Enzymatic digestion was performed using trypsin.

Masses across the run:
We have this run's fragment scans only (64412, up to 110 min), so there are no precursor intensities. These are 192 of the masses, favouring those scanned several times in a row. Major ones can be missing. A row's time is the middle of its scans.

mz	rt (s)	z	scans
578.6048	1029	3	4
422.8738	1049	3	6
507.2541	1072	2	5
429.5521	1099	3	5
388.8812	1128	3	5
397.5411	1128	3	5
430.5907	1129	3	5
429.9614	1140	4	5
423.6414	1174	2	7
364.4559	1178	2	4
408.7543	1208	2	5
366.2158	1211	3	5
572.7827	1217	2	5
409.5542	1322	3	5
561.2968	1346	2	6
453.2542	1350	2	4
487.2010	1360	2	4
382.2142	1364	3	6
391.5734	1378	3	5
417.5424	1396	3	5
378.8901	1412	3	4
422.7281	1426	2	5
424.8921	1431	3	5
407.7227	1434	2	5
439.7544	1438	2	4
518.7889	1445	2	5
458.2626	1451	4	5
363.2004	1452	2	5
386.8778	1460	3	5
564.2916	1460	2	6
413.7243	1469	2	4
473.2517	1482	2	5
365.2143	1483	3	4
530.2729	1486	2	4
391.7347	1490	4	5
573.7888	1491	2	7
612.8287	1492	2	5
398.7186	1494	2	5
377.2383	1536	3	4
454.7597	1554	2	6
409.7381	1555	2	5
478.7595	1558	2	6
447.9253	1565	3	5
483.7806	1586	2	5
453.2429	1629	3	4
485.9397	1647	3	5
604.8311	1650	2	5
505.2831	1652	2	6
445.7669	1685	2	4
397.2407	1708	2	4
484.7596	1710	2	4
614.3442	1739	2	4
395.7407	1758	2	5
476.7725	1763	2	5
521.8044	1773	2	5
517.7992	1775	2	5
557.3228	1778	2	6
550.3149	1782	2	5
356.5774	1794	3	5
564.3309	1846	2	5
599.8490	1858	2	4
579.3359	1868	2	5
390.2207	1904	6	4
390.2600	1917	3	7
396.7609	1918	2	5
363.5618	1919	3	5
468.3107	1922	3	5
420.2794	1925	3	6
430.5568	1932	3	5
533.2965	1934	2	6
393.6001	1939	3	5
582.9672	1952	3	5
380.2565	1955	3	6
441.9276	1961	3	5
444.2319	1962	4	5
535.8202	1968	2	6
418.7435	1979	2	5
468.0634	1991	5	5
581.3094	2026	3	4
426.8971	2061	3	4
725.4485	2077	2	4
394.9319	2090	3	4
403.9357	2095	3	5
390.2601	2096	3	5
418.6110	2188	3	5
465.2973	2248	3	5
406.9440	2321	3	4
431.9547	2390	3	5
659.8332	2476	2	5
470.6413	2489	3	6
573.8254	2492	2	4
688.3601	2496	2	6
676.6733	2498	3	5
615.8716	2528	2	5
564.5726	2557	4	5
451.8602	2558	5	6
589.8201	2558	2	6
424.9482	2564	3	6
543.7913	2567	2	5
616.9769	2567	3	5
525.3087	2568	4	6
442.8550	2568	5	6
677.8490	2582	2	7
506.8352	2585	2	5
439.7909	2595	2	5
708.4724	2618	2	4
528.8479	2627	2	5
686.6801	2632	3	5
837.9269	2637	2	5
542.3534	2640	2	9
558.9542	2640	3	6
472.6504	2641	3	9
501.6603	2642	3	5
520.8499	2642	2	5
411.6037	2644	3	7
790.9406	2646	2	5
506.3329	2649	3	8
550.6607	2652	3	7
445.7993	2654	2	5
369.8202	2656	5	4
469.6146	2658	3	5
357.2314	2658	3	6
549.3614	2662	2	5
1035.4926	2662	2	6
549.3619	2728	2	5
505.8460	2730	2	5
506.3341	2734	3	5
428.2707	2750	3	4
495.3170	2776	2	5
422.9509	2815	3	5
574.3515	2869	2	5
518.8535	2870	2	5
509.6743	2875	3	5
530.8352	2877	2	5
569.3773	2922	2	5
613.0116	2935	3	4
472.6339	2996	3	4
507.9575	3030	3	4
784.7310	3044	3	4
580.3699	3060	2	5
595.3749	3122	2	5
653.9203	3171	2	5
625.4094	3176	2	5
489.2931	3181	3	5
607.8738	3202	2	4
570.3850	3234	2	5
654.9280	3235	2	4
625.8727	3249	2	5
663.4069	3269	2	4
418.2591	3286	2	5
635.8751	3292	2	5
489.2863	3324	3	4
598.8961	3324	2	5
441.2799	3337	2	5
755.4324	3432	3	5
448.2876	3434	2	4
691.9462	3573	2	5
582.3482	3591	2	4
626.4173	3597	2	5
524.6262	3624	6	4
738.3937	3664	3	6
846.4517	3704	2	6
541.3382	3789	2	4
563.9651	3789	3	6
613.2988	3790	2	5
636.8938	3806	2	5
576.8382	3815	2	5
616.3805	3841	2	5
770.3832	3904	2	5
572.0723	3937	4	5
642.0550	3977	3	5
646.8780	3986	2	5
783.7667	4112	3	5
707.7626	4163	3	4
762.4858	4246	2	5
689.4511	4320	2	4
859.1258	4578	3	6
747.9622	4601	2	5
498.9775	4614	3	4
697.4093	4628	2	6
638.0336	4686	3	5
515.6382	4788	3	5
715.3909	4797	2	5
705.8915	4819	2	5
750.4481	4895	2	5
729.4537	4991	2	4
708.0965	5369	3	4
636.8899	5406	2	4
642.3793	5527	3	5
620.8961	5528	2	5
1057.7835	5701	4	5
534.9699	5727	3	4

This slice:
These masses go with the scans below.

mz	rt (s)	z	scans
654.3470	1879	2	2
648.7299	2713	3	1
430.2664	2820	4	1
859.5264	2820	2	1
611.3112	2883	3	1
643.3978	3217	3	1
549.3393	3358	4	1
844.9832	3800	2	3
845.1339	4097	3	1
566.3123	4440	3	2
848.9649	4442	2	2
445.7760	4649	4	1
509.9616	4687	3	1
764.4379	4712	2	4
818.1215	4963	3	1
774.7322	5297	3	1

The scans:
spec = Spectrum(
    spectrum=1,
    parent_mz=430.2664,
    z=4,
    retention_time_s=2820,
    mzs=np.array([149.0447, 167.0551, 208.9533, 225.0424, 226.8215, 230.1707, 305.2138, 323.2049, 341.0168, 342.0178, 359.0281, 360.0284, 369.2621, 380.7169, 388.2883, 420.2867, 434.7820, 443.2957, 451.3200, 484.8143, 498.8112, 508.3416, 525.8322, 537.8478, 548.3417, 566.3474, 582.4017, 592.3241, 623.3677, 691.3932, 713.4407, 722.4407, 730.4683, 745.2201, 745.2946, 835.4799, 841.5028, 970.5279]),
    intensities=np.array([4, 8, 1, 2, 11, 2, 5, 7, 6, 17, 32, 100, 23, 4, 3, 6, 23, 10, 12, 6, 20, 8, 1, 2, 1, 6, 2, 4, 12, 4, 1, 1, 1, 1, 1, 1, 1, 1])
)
Labelled peaks:
  451.32 y(1)
  566.35 y(2)
  623.37 y(3)
  722.44 y(4)
  369.26 b(1)²⁺
  434.78 b(2)²⁺
  498.81 b(3)²⁺
  548.34 b(4)²⁺
  305.21 whole tag
Likeliest peptide: [TMTpro]-K[TMTpro]MQVGDK[TMTpro] (firm)

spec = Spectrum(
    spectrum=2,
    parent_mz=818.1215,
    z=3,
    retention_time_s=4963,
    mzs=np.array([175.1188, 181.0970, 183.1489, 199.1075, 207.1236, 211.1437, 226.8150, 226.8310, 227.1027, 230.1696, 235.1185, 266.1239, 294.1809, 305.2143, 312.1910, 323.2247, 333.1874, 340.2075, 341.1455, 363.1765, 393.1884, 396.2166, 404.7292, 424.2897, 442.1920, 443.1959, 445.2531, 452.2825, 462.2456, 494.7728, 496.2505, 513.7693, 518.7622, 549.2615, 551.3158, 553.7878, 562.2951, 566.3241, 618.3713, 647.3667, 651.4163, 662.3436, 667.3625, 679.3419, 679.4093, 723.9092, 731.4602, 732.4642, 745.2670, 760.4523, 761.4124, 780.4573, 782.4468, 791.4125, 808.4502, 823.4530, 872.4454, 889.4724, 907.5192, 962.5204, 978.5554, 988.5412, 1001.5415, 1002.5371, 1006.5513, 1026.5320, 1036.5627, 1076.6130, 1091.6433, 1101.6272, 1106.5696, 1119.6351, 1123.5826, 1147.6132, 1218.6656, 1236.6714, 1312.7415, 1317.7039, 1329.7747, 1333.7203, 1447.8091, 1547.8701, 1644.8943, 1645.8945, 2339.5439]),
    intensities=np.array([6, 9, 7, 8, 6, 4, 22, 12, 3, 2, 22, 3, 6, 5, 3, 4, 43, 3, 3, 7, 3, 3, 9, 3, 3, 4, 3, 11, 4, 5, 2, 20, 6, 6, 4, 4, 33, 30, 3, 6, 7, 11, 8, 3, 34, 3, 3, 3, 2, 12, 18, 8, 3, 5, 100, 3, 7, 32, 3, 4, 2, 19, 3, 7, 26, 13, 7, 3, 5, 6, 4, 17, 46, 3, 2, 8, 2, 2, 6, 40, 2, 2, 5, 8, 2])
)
Labelled peaks:
  175.12 y(1)
  333.19 y(3)
  549.26 y(5)
  662.34 y(6)
  761.41 y(7)
  889.47 y(8)
  1026.53 y(9)
  513.77 y(9)²⁺
  1123.58 y(10)
  562.30 y(10)²⁺
  1236.67 y(11)
  1333.72 y(12)
  667.36 y(12)²⁺
  723.91 y(13)²⁺
  1644.89 y(15)
  452.28 b(1)
  566.32 b(2)
  679.41 b(3)
  808.45 b(4)
  1006.55 b(6)
  1119.64 b(7)
  1329.77 b(9)
  782.45 b(11)²⁺
  872.45 y(8)-NH3
  553.79 y(10)-NH3²⁺
  1218.67 y(11)-H2O
  988.54 b(6)-H2O
  1101.63 b(7)-H2O
  1312.74 b(9)-NH3
  424.29 a(1)
  651.42 a(3)
  780.46 a(4)
  978.56 a(6)
  1091.64 a(7)
  181.10 int PT-H2O
  183.15 int LP-CO
  199.11 int PT
  207.12 int PH-CO
  211.14 int LP
  227.10 int EP
  235.12 int PH
  266.12 int HQ
  294.18 int PTL-H2O
  312.19 int PTL
  363.18 int PHQ
  445.25 int PLPH
  462.25 int PHQV
  305.21 whole tag
  1645.89 y(15) isotope
Likeliest peptide: [TMTpro]-FNLEPTLPLPHQVITDGTR (firm)

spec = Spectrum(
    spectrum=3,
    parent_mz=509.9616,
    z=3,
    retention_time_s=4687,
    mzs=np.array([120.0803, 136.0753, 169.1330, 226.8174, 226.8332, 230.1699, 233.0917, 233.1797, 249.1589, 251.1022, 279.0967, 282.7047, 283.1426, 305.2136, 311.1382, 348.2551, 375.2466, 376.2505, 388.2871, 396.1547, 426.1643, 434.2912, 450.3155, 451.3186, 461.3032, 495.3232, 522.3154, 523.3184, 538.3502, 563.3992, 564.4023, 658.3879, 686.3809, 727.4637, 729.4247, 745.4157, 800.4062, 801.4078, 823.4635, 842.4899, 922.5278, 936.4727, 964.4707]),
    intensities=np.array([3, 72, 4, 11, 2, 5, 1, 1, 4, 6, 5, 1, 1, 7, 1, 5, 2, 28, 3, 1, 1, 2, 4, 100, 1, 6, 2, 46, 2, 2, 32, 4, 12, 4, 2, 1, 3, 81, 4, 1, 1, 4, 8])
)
Labelled peaks:
  451.32 y(1)
  564.40 y(2)
  282.70 y(2)²⁺
  727.46 y(3)
  842.49 y(4)
  376.25 b(1)
  523.32 b(2)
  686.38 b(3)
  801.41 b(4)
  964.47 b(5)
  434.29 y(1)-NH3
  348.26 a(1)
  495.32 a(2)
  658.39 a(3)
  936.47 a(5)
  251.10 int YD-CO
  279.10 int YD
  283.14 int FY-CO
  311.14 int FY
  426.16 int FYD
  120.08 immonium F
  136.08 immonium Y
  305.21 whole tag
Likeliest peptide: [TMTpro]-AFYDYLK[TMTpro] (firm)

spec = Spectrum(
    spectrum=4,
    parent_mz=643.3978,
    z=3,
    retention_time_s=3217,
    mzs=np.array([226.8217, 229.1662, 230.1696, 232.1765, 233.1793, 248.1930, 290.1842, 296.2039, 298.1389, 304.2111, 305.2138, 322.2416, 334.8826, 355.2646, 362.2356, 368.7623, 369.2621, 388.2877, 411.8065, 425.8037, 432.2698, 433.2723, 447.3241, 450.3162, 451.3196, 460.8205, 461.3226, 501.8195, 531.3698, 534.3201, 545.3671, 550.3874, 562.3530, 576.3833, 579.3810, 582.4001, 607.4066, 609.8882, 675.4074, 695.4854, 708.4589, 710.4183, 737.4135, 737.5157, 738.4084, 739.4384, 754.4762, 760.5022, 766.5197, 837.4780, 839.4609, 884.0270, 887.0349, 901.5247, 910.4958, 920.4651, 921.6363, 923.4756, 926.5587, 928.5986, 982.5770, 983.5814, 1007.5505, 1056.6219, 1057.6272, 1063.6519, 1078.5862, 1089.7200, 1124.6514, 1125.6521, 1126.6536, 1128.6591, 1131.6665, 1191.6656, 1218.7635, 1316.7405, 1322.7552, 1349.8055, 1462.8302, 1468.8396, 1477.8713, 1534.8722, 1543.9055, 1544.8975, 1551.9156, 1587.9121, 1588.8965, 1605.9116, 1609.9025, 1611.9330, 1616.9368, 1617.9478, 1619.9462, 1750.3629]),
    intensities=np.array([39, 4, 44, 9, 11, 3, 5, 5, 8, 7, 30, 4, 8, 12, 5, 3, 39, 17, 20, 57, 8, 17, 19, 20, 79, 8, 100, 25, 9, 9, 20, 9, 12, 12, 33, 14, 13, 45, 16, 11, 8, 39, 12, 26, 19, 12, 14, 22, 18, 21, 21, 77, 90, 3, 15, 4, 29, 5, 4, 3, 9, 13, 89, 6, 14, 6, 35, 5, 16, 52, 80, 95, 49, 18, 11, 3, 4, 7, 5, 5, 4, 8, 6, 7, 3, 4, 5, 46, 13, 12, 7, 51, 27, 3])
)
Labelled peaks:
  451.32 y(1)
  579.38 y(2)
  710.42 y(3)
  839.46 y(4)
  910.50 y(5)
  1007.55 y(6)
  1078.59 y(7)
  1191.67 y(8)
  737.52 b(1)
  369.26 b(1)²⁺
  425.80 b(2)²⁺
  921.64 b(3)
  461.32 b(3)²⁺
  1089.72 b(5)
  545.37 b(5)²⁺
  1218.76 b(6)
  609.89 b(6)²⁺
  1349.81 b(7)
  675.41 b(7)²⁺
  1477.87 b(8)
  739.44 b(8)²⁺
  562.35 y(2)-NH3
  298.14 int PAE
  305.21 whole tag
Likeliest peptide: [TMTpro]-K[TMTpro]IAPAEMQK[TMTpro] (firm)

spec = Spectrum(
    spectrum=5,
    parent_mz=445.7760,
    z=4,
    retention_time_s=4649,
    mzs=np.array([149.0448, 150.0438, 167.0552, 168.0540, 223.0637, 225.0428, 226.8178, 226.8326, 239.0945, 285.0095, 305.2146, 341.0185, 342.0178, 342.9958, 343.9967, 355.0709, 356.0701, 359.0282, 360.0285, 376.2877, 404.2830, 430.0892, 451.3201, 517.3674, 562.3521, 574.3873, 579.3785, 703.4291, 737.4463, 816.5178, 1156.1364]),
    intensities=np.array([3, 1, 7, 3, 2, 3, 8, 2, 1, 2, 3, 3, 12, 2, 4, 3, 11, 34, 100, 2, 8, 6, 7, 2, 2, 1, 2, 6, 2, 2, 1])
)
Labelled peaks:
  451.32 y(1)
  579.38 y(2)
  737.45 y(4)
  404.28 b(1)
  517.37 b(2)
  574.39 b(3)
  703.43 b(4)
  816.52 b(5)
  562.35 y(2)-NH3
  376.29 a(1)
  305.21 whole tag
Likeliest peptide: [TMTpro]-VLGEIVQSAQK[TMTpro] (good)

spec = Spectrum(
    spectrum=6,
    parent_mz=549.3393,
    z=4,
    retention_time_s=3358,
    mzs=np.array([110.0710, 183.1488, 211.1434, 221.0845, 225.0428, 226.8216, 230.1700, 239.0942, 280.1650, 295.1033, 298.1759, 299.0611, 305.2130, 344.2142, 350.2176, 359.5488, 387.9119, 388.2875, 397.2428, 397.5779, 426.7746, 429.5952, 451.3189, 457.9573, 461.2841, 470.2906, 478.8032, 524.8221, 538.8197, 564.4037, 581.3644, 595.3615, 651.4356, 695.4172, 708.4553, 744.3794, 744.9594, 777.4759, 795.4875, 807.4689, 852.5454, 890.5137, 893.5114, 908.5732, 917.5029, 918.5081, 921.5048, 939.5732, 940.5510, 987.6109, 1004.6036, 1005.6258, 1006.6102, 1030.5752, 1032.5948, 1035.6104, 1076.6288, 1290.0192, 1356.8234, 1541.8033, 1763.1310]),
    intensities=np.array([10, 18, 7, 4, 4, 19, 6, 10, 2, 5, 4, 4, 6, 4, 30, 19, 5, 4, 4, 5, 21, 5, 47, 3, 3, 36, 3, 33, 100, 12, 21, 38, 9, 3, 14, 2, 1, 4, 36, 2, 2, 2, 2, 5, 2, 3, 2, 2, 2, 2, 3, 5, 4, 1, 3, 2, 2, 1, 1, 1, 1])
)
Labelled peaks:
  451.32 y(1)
  564.40 y(2)
  651.44 y(3)
  708.46 y(4)
  795.49 y(5)
  908.57 y(6)
  1005.63 y(7)
  852.55 b(2)
  426.77 b(2)²⁺
  939.57 b(3)
  470.29 b(3)²⁺
  1076.63 b(4)
  538.82 b(4)²⁺
  359.55 b(4)³⁺
  595.36 b(5)²⁺
  397.24 b(5)³⁺
  429.60 b(6)³⁺
  777.48 y(5)-H2O
  987.61 y(7)-H2O
  461.28 b(3)-H2O²⁺
  183.15 int LP-CO
  211.14 int LP
  280.17 int PIS-H2O
  298.18 int PIS
  110.07 immonium H
  305.21 whole tag
  397.58 b(5)³⁺ isotope
Likeliest peptide: [TMTpro]-K[TMTpro]DSHLPISGSIK[TMTpro] (firm)

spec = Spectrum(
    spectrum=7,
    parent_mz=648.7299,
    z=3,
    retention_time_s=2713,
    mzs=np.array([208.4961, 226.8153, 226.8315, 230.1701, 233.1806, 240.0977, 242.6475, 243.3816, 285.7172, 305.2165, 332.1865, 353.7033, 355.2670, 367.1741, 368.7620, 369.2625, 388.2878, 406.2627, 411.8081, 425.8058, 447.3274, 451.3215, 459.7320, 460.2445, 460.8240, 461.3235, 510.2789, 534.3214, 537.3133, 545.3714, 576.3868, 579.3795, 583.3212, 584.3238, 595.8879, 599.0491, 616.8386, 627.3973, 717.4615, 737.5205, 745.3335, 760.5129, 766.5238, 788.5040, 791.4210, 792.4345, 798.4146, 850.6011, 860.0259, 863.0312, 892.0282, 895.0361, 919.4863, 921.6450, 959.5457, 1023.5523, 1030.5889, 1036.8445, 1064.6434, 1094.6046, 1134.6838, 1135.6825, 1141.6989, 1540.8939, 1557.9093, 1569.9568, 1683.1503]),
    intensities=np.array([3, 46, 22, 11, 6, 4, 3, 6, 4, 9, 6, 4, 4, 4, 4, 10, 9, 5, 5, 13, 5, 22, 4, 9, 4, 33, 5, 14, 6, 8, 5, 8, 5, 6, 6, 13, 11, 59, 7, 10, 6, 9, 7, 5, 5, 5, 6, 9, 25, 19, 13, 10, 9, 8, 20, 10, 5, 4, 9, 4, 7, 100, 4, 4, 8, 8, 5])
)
Compared with scan 4, this peptide measures about 16.00 Da heavier. Shared peaks include that scan's b(1), b(1)²⁺, b(2)²⁺, b(3), b(3)²⁺, b(5)²⁺, y(1) and y(2). Shifted by that mass: that scan's y(6) to 1023.55, y(7) to 1094.60.
Labelled peaks:
  451.32 y(1)
  579.38 y(2)
  1023.55 y(6)
  1094.60 y(7)
  737.52 b(1)
  369.26 b(1)²⁺
  850.60 b(2)
  425.81 b(2)²⁺
  921.65 b(3)
  461.32 b(3)²⁺
  545.37 b(5)²⁺
  959.55 y(6)-CH4SO
  1030.59 y(7)-CH4SO
  627.40 p-CH4SO³⁺
  305.22 whole tag
Likeliest peptide: [TMTpro]-K[TMTpro]IAPAEM[Oxidation]QK[TMTpro] (firm)

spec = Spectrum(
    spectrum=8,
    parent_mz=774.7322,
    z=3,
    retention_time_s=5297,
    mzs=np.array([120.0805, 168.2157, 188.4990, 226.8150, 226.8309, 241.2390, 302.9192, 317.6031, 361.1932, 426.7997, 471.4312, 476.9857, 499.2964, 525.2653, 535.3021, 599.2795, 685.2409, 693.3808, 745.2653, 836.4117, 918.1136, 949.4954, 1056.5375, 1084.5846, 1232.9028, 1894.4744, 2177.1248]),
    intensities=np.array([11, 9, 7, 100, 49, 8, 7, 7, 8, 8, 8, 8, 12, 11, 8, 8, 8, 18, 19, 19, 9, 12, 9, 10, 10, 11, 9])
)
Labelled peaks:
  499.30 y(4)
  693.38 y(6)
  1056.54 y(9)
  535.30 b(2)
  836.41 b(4)
  949.50 b(5)
  120.08 immonium F
Likeliest peptide: [TMTpro]-ETWDLFGITFDGHPNLR (good)

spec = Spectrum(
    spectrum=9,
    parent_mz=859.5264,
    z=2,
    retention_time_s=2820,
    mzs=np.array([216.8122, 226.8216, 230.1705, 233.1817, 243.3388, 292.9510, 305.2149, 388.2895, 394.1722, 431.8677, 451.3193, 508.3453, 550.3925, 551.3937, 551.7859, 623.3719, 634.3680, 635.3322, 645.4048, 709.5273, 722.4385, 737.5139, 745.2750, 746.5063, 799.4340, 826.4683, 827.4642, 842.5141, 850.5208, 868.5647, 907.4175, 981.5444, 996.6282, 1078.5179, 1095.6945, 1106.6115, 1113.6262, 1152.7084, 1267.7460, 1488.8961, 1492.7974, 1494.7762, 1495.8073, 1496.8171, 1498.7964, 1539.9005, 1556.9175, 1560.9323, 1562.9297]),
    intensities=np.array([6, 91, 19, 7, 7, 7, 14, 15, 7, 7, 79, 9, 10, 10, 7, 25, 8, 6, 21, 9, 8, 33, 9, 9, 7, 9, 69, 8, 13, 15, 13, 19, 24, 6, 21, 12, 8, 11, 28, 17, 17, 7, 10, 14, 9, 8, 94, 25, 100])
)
The same neutral mass as scan 1, in a different charge state and at about the same time. Shared peaks include scan 1's y(1), y(3) and y(4).
Labelled peaks:
  451.32 y(1)
  623.37 y(3)
  722.44 y(4)
  981.54 y(6)
  737.51 b(1)
  868.56 b(2)
  996.63 b(3)
  1095.69 b(4)
  1152.71 b(5)
  1267.75 b(6)
  634.37 b(6)²⁺
  709.53 a(1)
  850.52 p-H2O²⁺
  305.21 whole tag
Likeliest peptide: [TMTpro]-K[TMTpro]MQVGDK[TMTpro] (firm)

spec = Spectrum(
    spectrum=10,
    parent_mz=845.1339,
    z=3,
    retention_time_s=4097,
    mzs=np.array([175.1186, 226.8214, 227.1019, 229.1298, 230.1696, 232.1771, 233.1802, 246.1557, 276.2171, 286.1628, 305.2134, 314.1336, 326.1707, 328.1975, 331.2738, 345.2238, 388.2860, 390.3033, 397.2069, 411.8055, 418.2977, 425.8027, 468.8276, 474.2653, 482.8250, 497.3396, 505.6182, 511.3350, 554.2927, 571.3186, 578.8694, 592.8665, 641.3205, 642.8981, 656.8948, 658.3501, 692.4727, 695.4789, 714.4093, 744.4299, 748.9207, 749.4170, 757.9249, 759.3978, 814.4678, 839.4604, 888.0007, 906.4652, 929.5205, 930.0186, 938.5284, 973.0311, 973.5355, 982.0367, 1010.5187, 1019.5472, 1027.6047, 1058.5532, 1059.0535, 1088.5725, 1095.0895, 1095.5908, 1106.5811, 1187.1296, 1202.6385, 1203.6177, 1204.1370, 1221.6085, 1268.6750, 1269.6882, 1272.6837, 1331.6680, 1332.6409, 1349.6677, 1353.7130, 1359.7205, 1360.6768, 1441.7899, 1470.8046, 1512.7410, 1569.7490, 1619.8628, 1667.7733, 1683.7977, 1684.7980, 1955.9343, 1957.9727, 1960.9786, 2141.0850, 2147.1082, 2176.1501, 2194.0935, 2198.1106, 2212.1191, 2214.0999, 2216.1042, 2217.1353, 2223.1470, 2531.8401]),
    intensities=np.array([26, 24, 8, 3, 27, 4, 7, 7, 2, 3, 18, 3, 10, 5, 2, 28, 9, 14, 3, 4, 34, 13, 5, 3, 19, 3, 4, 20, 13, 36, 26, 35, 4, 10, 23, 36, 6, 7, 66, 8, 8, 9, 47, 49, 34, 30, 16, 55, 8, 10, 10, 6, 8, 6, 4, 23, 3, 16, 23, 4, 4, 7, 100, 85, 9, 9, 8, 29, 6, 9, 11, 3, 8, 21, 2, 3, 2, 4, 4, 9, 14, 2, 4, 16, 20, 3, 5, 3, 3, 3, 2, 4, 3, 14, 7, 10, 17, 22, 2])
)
Labelled peaks:
  175.12 y(1)
  246.16 y(2)
  345.22 y(3)
  474.27 y(4)
  571.32 y(5)
  286.16 y(5)²⁺
  658.35 y(6)
  759.40 y(7)
  906.47 y(8)
  1019.55 y(9)
  1106.58 y(10)
  1221.61 y(11)
  1349.67 y(12)
  1512.74 y(13)
  1569.75 y(14)
  1683.80 y(15)
  1058.55 y(16)²⁺
  418.30 b(1)
  425.80 b(2)²⁺
  482.83 b(3)²⁺
  511.34 b(4)²⁺
  592.87 b(5)²⁺
  656.89 b(6)²⁺
  714.41 b(7)²⁺
  757.92 b(8)²⁺
  814.47 b(9)²⁺
  888.00 b(10)²⁺
  938.53 b(11)²⁺
  982.04 b(12)²⁺
  1095.09 b(14)²⁺
  229.13 y(2)-NH3
  328.20 y(3)-NH3
  554.29 y(5)-NH3
  641.32 y(6)-NH3
  1088.57 y(10)-H2O
  1331.67 y(12)-H2O
  1332.64 y(12)-NH3
  748.92 b(8)-H2O²⁺
  749.42 b(8)-NH3²⁺
  929.52 b(11)-H2O²⁺
  930.02 b(11)-NH3²⁺
  973.03 b(12)-H2O²⁺
  973.54 b(12)-NH3²⁺
  390.30 a(1)
  839.46 p-NH3³⁺
  227.10 int PE
  314.13 int SPE
  326.17 int PEV
  397.21 int PEVA
  305.21 whole tag
  1059.05 y(16)²⁺ isotope
  1095.59 b(14)²⁺ isotope
  1684.80 y(15) isotope
Likeliest peptide: [TMTpro]-LK[TMTpro]NGYQDSLFTSPEVAR (firm)

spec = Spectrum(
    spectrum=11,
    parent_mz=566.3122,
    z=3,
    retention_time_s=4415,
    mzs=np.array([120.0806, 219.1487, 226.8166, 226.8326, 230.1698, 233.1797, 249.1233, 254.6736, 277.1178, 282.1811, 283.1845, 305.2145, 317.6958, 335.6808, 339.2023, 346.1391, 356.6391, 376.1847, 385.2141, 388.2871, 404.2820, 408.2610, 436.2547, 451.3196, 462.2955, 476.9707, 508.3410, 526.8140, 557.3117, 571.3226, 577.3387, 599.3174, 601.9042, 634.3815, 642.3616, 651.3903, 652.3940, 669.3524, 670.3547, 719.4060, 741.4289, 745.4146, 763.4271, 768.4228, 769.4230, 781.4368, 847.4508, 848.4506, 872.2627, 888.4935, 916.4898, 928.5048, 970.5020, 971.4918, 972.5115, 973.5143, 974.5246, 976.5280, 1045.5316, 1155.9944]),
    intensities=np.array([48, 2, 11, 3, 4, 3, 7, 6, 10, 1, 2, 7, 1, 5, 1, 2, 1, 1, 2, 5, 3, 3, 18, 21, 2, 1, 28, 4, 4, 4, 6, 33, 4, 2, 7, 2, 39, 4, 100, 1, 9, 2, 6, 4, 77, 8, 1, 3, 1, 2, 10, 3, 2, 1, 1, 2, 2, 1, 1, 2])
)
Labelled peaks:
  451.32 y(1)
  508.34 y(2)
  254.67 y(2)²⁺
  283.18 y(3)²⁺
  652.39 y(4)
  781.44 y(5)
  928.50 y(6)
  436.25 b(1)
  599.32 b(2)
  670.35 b(3)
  769.42 b(4)
  916.49 b(5)
  1045.53 b(6)
  634.38 y(4)-H2O
  317.70 y(4)-H2O²⁺
  763.43 y(5)-H2O
  408.26 a(1)
  571.32 a(2)
  642.36 a(3)
  741.43 a(4)
  888.49 a(5)
  249.12 int FQ[Deamidated]-CO
  277.12 int FQ[Deamidated]
  376.18 int VFQ[Deamidated]
  120.08 immonium F
  305.21 whole tag
Likeliest peptide: [TMTpro]-MYAVFQ[Deamidated]SGGK[TMTpro] (firm)

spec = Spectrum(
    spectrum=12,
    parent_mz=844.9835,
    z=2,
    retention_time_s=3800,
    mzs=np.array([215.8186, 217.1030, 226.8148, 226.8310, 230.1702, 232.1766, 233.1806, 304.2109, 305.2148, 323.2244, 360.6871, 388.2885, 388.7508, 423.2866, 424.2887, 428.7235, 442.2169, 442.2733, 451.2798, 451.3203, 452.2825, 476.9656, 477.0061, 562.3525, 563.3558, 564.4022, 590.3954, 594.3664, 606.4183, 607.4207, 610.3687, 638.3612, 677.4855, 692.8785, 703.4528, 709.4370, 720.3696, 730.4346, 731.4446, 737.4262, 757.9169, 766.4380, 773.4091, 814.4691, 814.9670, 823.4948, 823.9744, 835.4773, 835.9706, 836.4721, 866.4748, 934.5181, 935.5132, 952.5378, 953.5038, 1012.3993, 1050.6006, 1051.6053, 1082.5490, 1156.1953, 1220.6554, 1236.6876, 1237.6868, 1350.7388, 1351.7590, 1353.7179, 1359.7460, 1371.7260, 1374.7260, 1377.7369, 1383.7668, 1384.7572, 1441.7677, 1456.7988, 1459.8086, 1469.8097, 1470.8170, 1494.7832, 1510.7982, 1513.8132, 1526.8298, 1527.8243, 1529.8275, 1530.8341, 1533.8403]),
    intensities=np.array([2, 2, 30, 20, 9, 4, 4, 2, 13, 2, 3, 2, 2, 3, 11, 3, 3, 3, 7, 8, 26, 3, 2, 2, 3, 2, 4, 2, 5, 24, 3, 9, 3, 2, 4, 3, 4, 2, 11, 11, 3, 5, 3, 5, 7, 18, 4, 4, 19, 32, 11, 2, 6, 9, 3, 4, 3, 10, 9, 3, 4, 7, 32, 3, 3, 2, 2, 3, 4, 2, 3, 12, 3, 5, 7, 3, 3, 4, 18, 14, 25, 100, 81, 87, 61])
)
Labelled peaks:
  607.42 y(2)
  823.49 y(4)
  952.54 y(5)
  1051.61 y(6)
  1237.69 y(7)
  452.28 b(1)
  638.36 b(2)
  737.43 b(3)
  866.47 b(4)
  953.50 b(5)
  1082.55 b(6)
  590.40 y(2)-NH3
  934.52 y(5)-H2O
  1220.66 y(7)-NH3
  424.29 a(1)
  610.37 a(2)
  709.44 a(3)
  835.97 p-H2O²⁺
  836.47 p-NH3²⁺
  305.21 whole tag
Likeliest peptide: [TMTpro]-FWVESEK[TMTpro]R (firm)

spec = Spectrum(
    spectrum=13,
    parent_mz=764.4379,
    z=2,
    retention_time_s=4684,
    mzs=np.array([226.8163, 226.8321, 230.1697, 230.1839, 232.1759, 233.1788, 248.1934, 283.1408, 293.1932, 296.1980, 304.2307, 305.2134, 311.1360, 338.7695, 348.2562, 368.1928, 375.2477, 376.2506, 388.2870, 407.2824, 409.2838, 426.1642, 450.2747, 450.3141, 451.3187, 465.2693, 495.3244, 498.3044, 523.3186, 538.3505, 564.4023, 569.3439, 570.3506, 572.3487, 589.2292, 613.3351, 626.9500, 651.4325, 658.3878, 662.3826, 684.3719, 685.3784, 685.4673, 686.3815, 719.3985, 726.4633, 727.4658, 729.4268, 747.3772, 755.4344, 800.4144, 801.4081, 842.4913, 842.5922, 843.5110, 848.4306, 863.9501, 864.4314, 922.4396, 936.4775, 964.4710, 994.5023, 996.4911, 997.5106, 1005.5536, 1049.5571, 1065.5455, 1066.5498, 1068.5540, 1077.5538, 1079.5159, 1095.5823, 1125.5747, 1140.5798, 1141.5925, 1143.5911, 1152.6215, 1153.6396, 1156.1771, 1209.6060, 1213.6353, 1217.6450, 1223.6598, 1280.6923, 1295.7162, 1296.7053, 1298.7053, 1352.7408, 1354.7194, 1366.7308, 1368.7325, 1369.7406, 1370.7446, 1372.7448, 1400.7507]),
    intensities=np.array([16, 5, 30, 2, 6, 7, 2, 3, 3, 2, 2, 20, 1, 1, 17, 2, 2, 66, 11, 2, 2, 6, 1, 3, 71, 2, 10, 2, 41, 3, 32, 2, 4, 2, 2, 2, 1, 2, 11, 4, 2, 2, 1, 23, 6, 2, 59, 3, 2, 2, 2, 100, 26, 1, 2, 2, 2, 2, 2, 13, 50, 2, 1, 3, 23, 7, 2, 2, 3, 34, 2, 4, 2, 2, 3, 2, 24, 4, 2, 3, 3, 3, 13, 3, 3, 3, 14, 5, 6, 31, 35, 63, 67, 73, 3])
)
Same neutral mass as scan 3, in a different charge state and at about the same time. Shared peaks include that scan's b(2), b(3), b(4), b(5), y(1), y(2), y(3) and y(4).
Labelled peaks:
  451.32 y(1)
  564.40 y(2)
  727.47 y(3)
  842.49 y(4)
  1005.55 y(5)
  1152.62 y(6)
  376.25 b(1)
  523.32 b(2)
  686.38 b(3)
  801.41 b(4)
  964.47 b(5)
  1077.55 b(6)
  348.26 a(1)
  495.32 a(2)
  658.39 a(3)
  936.48 a(5)
  1049.56 a(6)
  755.43 p-H2O²⁺
  283.14 int FY-CO
  311.14 int FY
  426.16 int FYD
  589.23 int FYDY
  305.21 whole tag
Likeliest peptide: [TMTpro]-AFYDYLK[TMTpro] (firm)

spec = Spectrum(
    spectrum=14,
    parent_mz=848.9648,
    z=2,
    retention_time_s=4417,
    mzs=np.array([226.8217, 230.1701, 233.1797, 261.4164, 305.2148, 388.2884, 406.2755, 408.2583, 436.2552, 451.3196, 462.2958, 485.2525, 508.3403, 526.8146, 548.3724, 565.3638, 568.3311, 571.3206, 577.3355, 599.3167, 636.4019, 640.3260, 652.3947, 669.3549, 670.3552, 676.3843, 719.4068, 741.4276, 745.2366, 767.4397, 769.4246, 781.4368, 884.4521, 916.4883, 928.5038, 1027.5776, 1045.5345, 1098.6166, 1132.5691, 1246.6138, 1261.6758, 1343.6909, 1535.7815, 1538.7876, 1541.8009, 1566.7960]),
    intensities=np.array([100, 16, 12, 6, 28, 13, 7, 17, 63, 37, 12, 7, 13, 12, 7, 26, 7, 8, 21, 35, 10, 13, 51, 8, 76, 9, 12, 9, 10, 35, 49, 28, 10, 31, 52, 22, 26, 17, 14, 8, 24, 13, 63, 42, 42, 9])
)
Same neutral mass as scan 11, at another charge and at about the same time. The peaks in common include that scan's b(4), b(5), b(6), y(1), y(2), y(4), y(5) and y(6).
Labelled peaks:
  451.32 y(1)
  508.34 y(2)
  565.36 y(3)
  652.39 y(4)
  781.44 y(5)
  928.50 y(6)
  1027.58 y(7)
  1098.62 y(8)
  1261.68 y(9)
  436.26 b(1)
  599.32 b(2)
  670.36 b(3)
  769.42 b(4)
  916.49 b(5)
  1045.53 b(6)
  1132.57 b(7)
  1246.61 b(9)
  408.26 a(1)
  571.32 a(2)
  741.43 a(4)
  305.21 whole tag
Likeliest peptide: [TMTpro]-MYAVFQ[Deamidated]SGGK[TMTpro] (firm)

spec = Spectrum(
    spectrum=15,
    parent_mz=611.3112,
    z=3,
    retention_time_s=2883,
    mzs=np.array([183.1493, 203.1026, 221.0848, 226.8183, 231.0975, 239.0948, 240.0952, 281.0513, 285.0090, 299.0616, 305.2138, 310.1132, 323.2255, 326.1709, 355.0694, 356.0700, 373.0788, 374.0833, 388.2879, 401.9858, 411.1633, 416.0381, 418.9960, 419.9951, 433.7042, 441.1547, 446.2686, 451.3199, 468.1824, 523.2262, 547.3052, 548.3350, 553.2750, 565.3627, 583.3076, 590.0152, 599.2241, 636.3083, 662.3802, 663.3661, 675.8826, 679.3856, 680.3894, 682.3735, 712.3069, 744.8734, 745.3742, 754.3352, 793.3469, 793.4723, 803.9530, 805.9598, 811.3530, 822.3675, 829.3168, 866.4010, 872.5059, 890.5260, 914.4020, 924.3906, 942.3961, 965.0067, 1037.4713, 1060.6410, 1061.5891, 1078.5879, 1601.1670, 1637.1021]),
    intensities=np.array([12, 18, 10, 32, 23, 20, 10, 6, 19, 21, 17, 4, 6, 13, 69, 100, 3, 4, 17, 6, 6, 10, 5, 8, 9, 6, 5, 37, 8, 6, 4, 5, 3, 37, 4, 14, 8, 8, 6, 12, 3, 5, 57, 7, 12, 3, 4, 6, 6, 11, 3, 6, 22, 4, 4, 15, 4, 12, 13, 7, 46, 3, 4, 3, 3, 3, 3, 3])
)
Labelled peaks:
  451.32 y(1)
  565.36 y(2)
  680.39 y(3)
  793.47 y(4)
  890.53 y(5)
  1078.59 y(7)
  744.87 y(11)²⁺
  231.10 b(2)
  754.34 b(7)
  811.35 b(8)
  942.40 b(9)
  548.34 y(2)-NH3
  662.38 y(3)-H2O
  663.37 y(3)-NH3
  326.17 b(3)-H2O
  793.35 b(8)-H2O
  924.39 b(9)-H2O
  203.10 a(2)
  914.40 a(9)
  310.11 int HDG
  411.16 int GTHD
  441.15 int HDGM
  305.21 whole tag
  745.37 y(11)²⁺ isotope
Likeliest peptide: TEIGTHDGMPLDNK[TMTpro] (firm)

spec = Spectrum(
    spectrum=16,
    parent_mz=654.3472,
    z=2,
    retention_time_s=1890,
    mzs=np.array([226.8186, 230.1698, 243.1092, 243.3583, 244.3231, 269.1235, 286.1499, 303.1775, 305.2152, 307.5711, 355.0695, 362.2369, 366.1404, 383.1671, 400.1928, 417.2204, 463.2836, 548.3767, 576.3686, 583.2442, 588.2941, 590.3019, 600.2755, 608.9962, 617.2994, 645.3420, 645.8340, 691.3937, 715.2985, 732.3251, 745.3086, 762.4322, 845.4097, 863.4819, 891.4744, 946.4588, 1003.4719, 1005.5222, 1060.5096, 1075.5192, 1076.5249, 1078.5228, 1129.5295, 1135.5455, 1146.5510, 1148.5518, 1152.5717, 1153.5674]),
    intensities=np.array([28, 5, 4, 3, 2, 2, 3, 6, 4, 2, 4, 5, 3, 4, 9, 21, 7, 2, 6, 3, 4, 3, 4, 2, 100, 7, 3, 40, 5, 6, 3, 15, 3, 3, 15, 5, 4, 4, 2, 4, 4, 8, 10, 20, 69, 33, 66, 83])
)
Labelled peaks:
  303.18 y(2)
  417.22 y(3)
  617.30 y(5)
  732.33 y(6)
  845.41 y(7)
  946.46 y(8)
  362.24 b(1)
  463.28 b(2)
  576.37 b(3)
  691.39 b(4)
  762.43 b(5)
  891.47 b(6)
  1005.52 b(7)
  286.15 y(2)-NH3
  400.19 y(3)-NH3
  600.28 y(5)-NH3
  715.30 y(6)-NH3
  548.38 a(3)
  863.48 a(6)
  645.34 p-H2O²⁺
  645.83 p-NH3²⁺
  243.11 int NQ
  305.22 whole tag
Likeliest peptide: [TMTpro]-GTIDAENQR (firm)

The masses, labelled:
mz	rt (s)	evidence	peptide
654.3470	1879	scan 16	[TMTpro]-GTIDAENQR
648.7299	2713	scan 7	[TMTpro]-K[TMTpro]IAPAEM[Oxidation]QK[TMTpro]
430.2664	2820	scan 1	[TMTpro]-K[TMTpro]MQVGDK[TMTpro]
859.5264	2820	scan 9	[TMTpro]-K[TMTpro]MQVGDK[TMTpro]
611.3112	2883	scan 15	TEIGTHDGMPLDNK[TMTpro]
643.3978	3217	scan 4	[TMTpro]-K[TMTpro]IAPAEMQK[TMTpro]
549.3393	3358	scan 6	[TMTpro]-K[TMTpro]DSHLPISGSIK[TMTpro]
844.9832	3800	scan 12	[TMTpro]-FWVESEK[TMTpro]R
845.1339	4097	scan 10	[TMTpro]-LK[TMTpro]NGYQDSLFTSPEVAR
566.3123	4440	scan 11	[TMTpro]-MYAVFQ[Deamidated]SGGK[TMTpro]
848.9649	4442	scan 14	[TMTpro]-MYAVFQ[Deamidated]SGGK[TMTpro]
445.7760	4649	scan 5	[TMTpro]-VLGEIVQSAQK[TMTpro]
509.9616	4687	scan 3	[TMTpro]-AFYDYLK[TMTpro]
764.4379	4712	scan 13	[TMTpro]-AFYDYLK[TMTpro]
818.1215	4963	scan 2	[TMTpro]-FNLEPTLPLPHQVITDGTR
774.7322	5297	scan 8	[TMTpro]-ETWDLFGITFDGHPNLR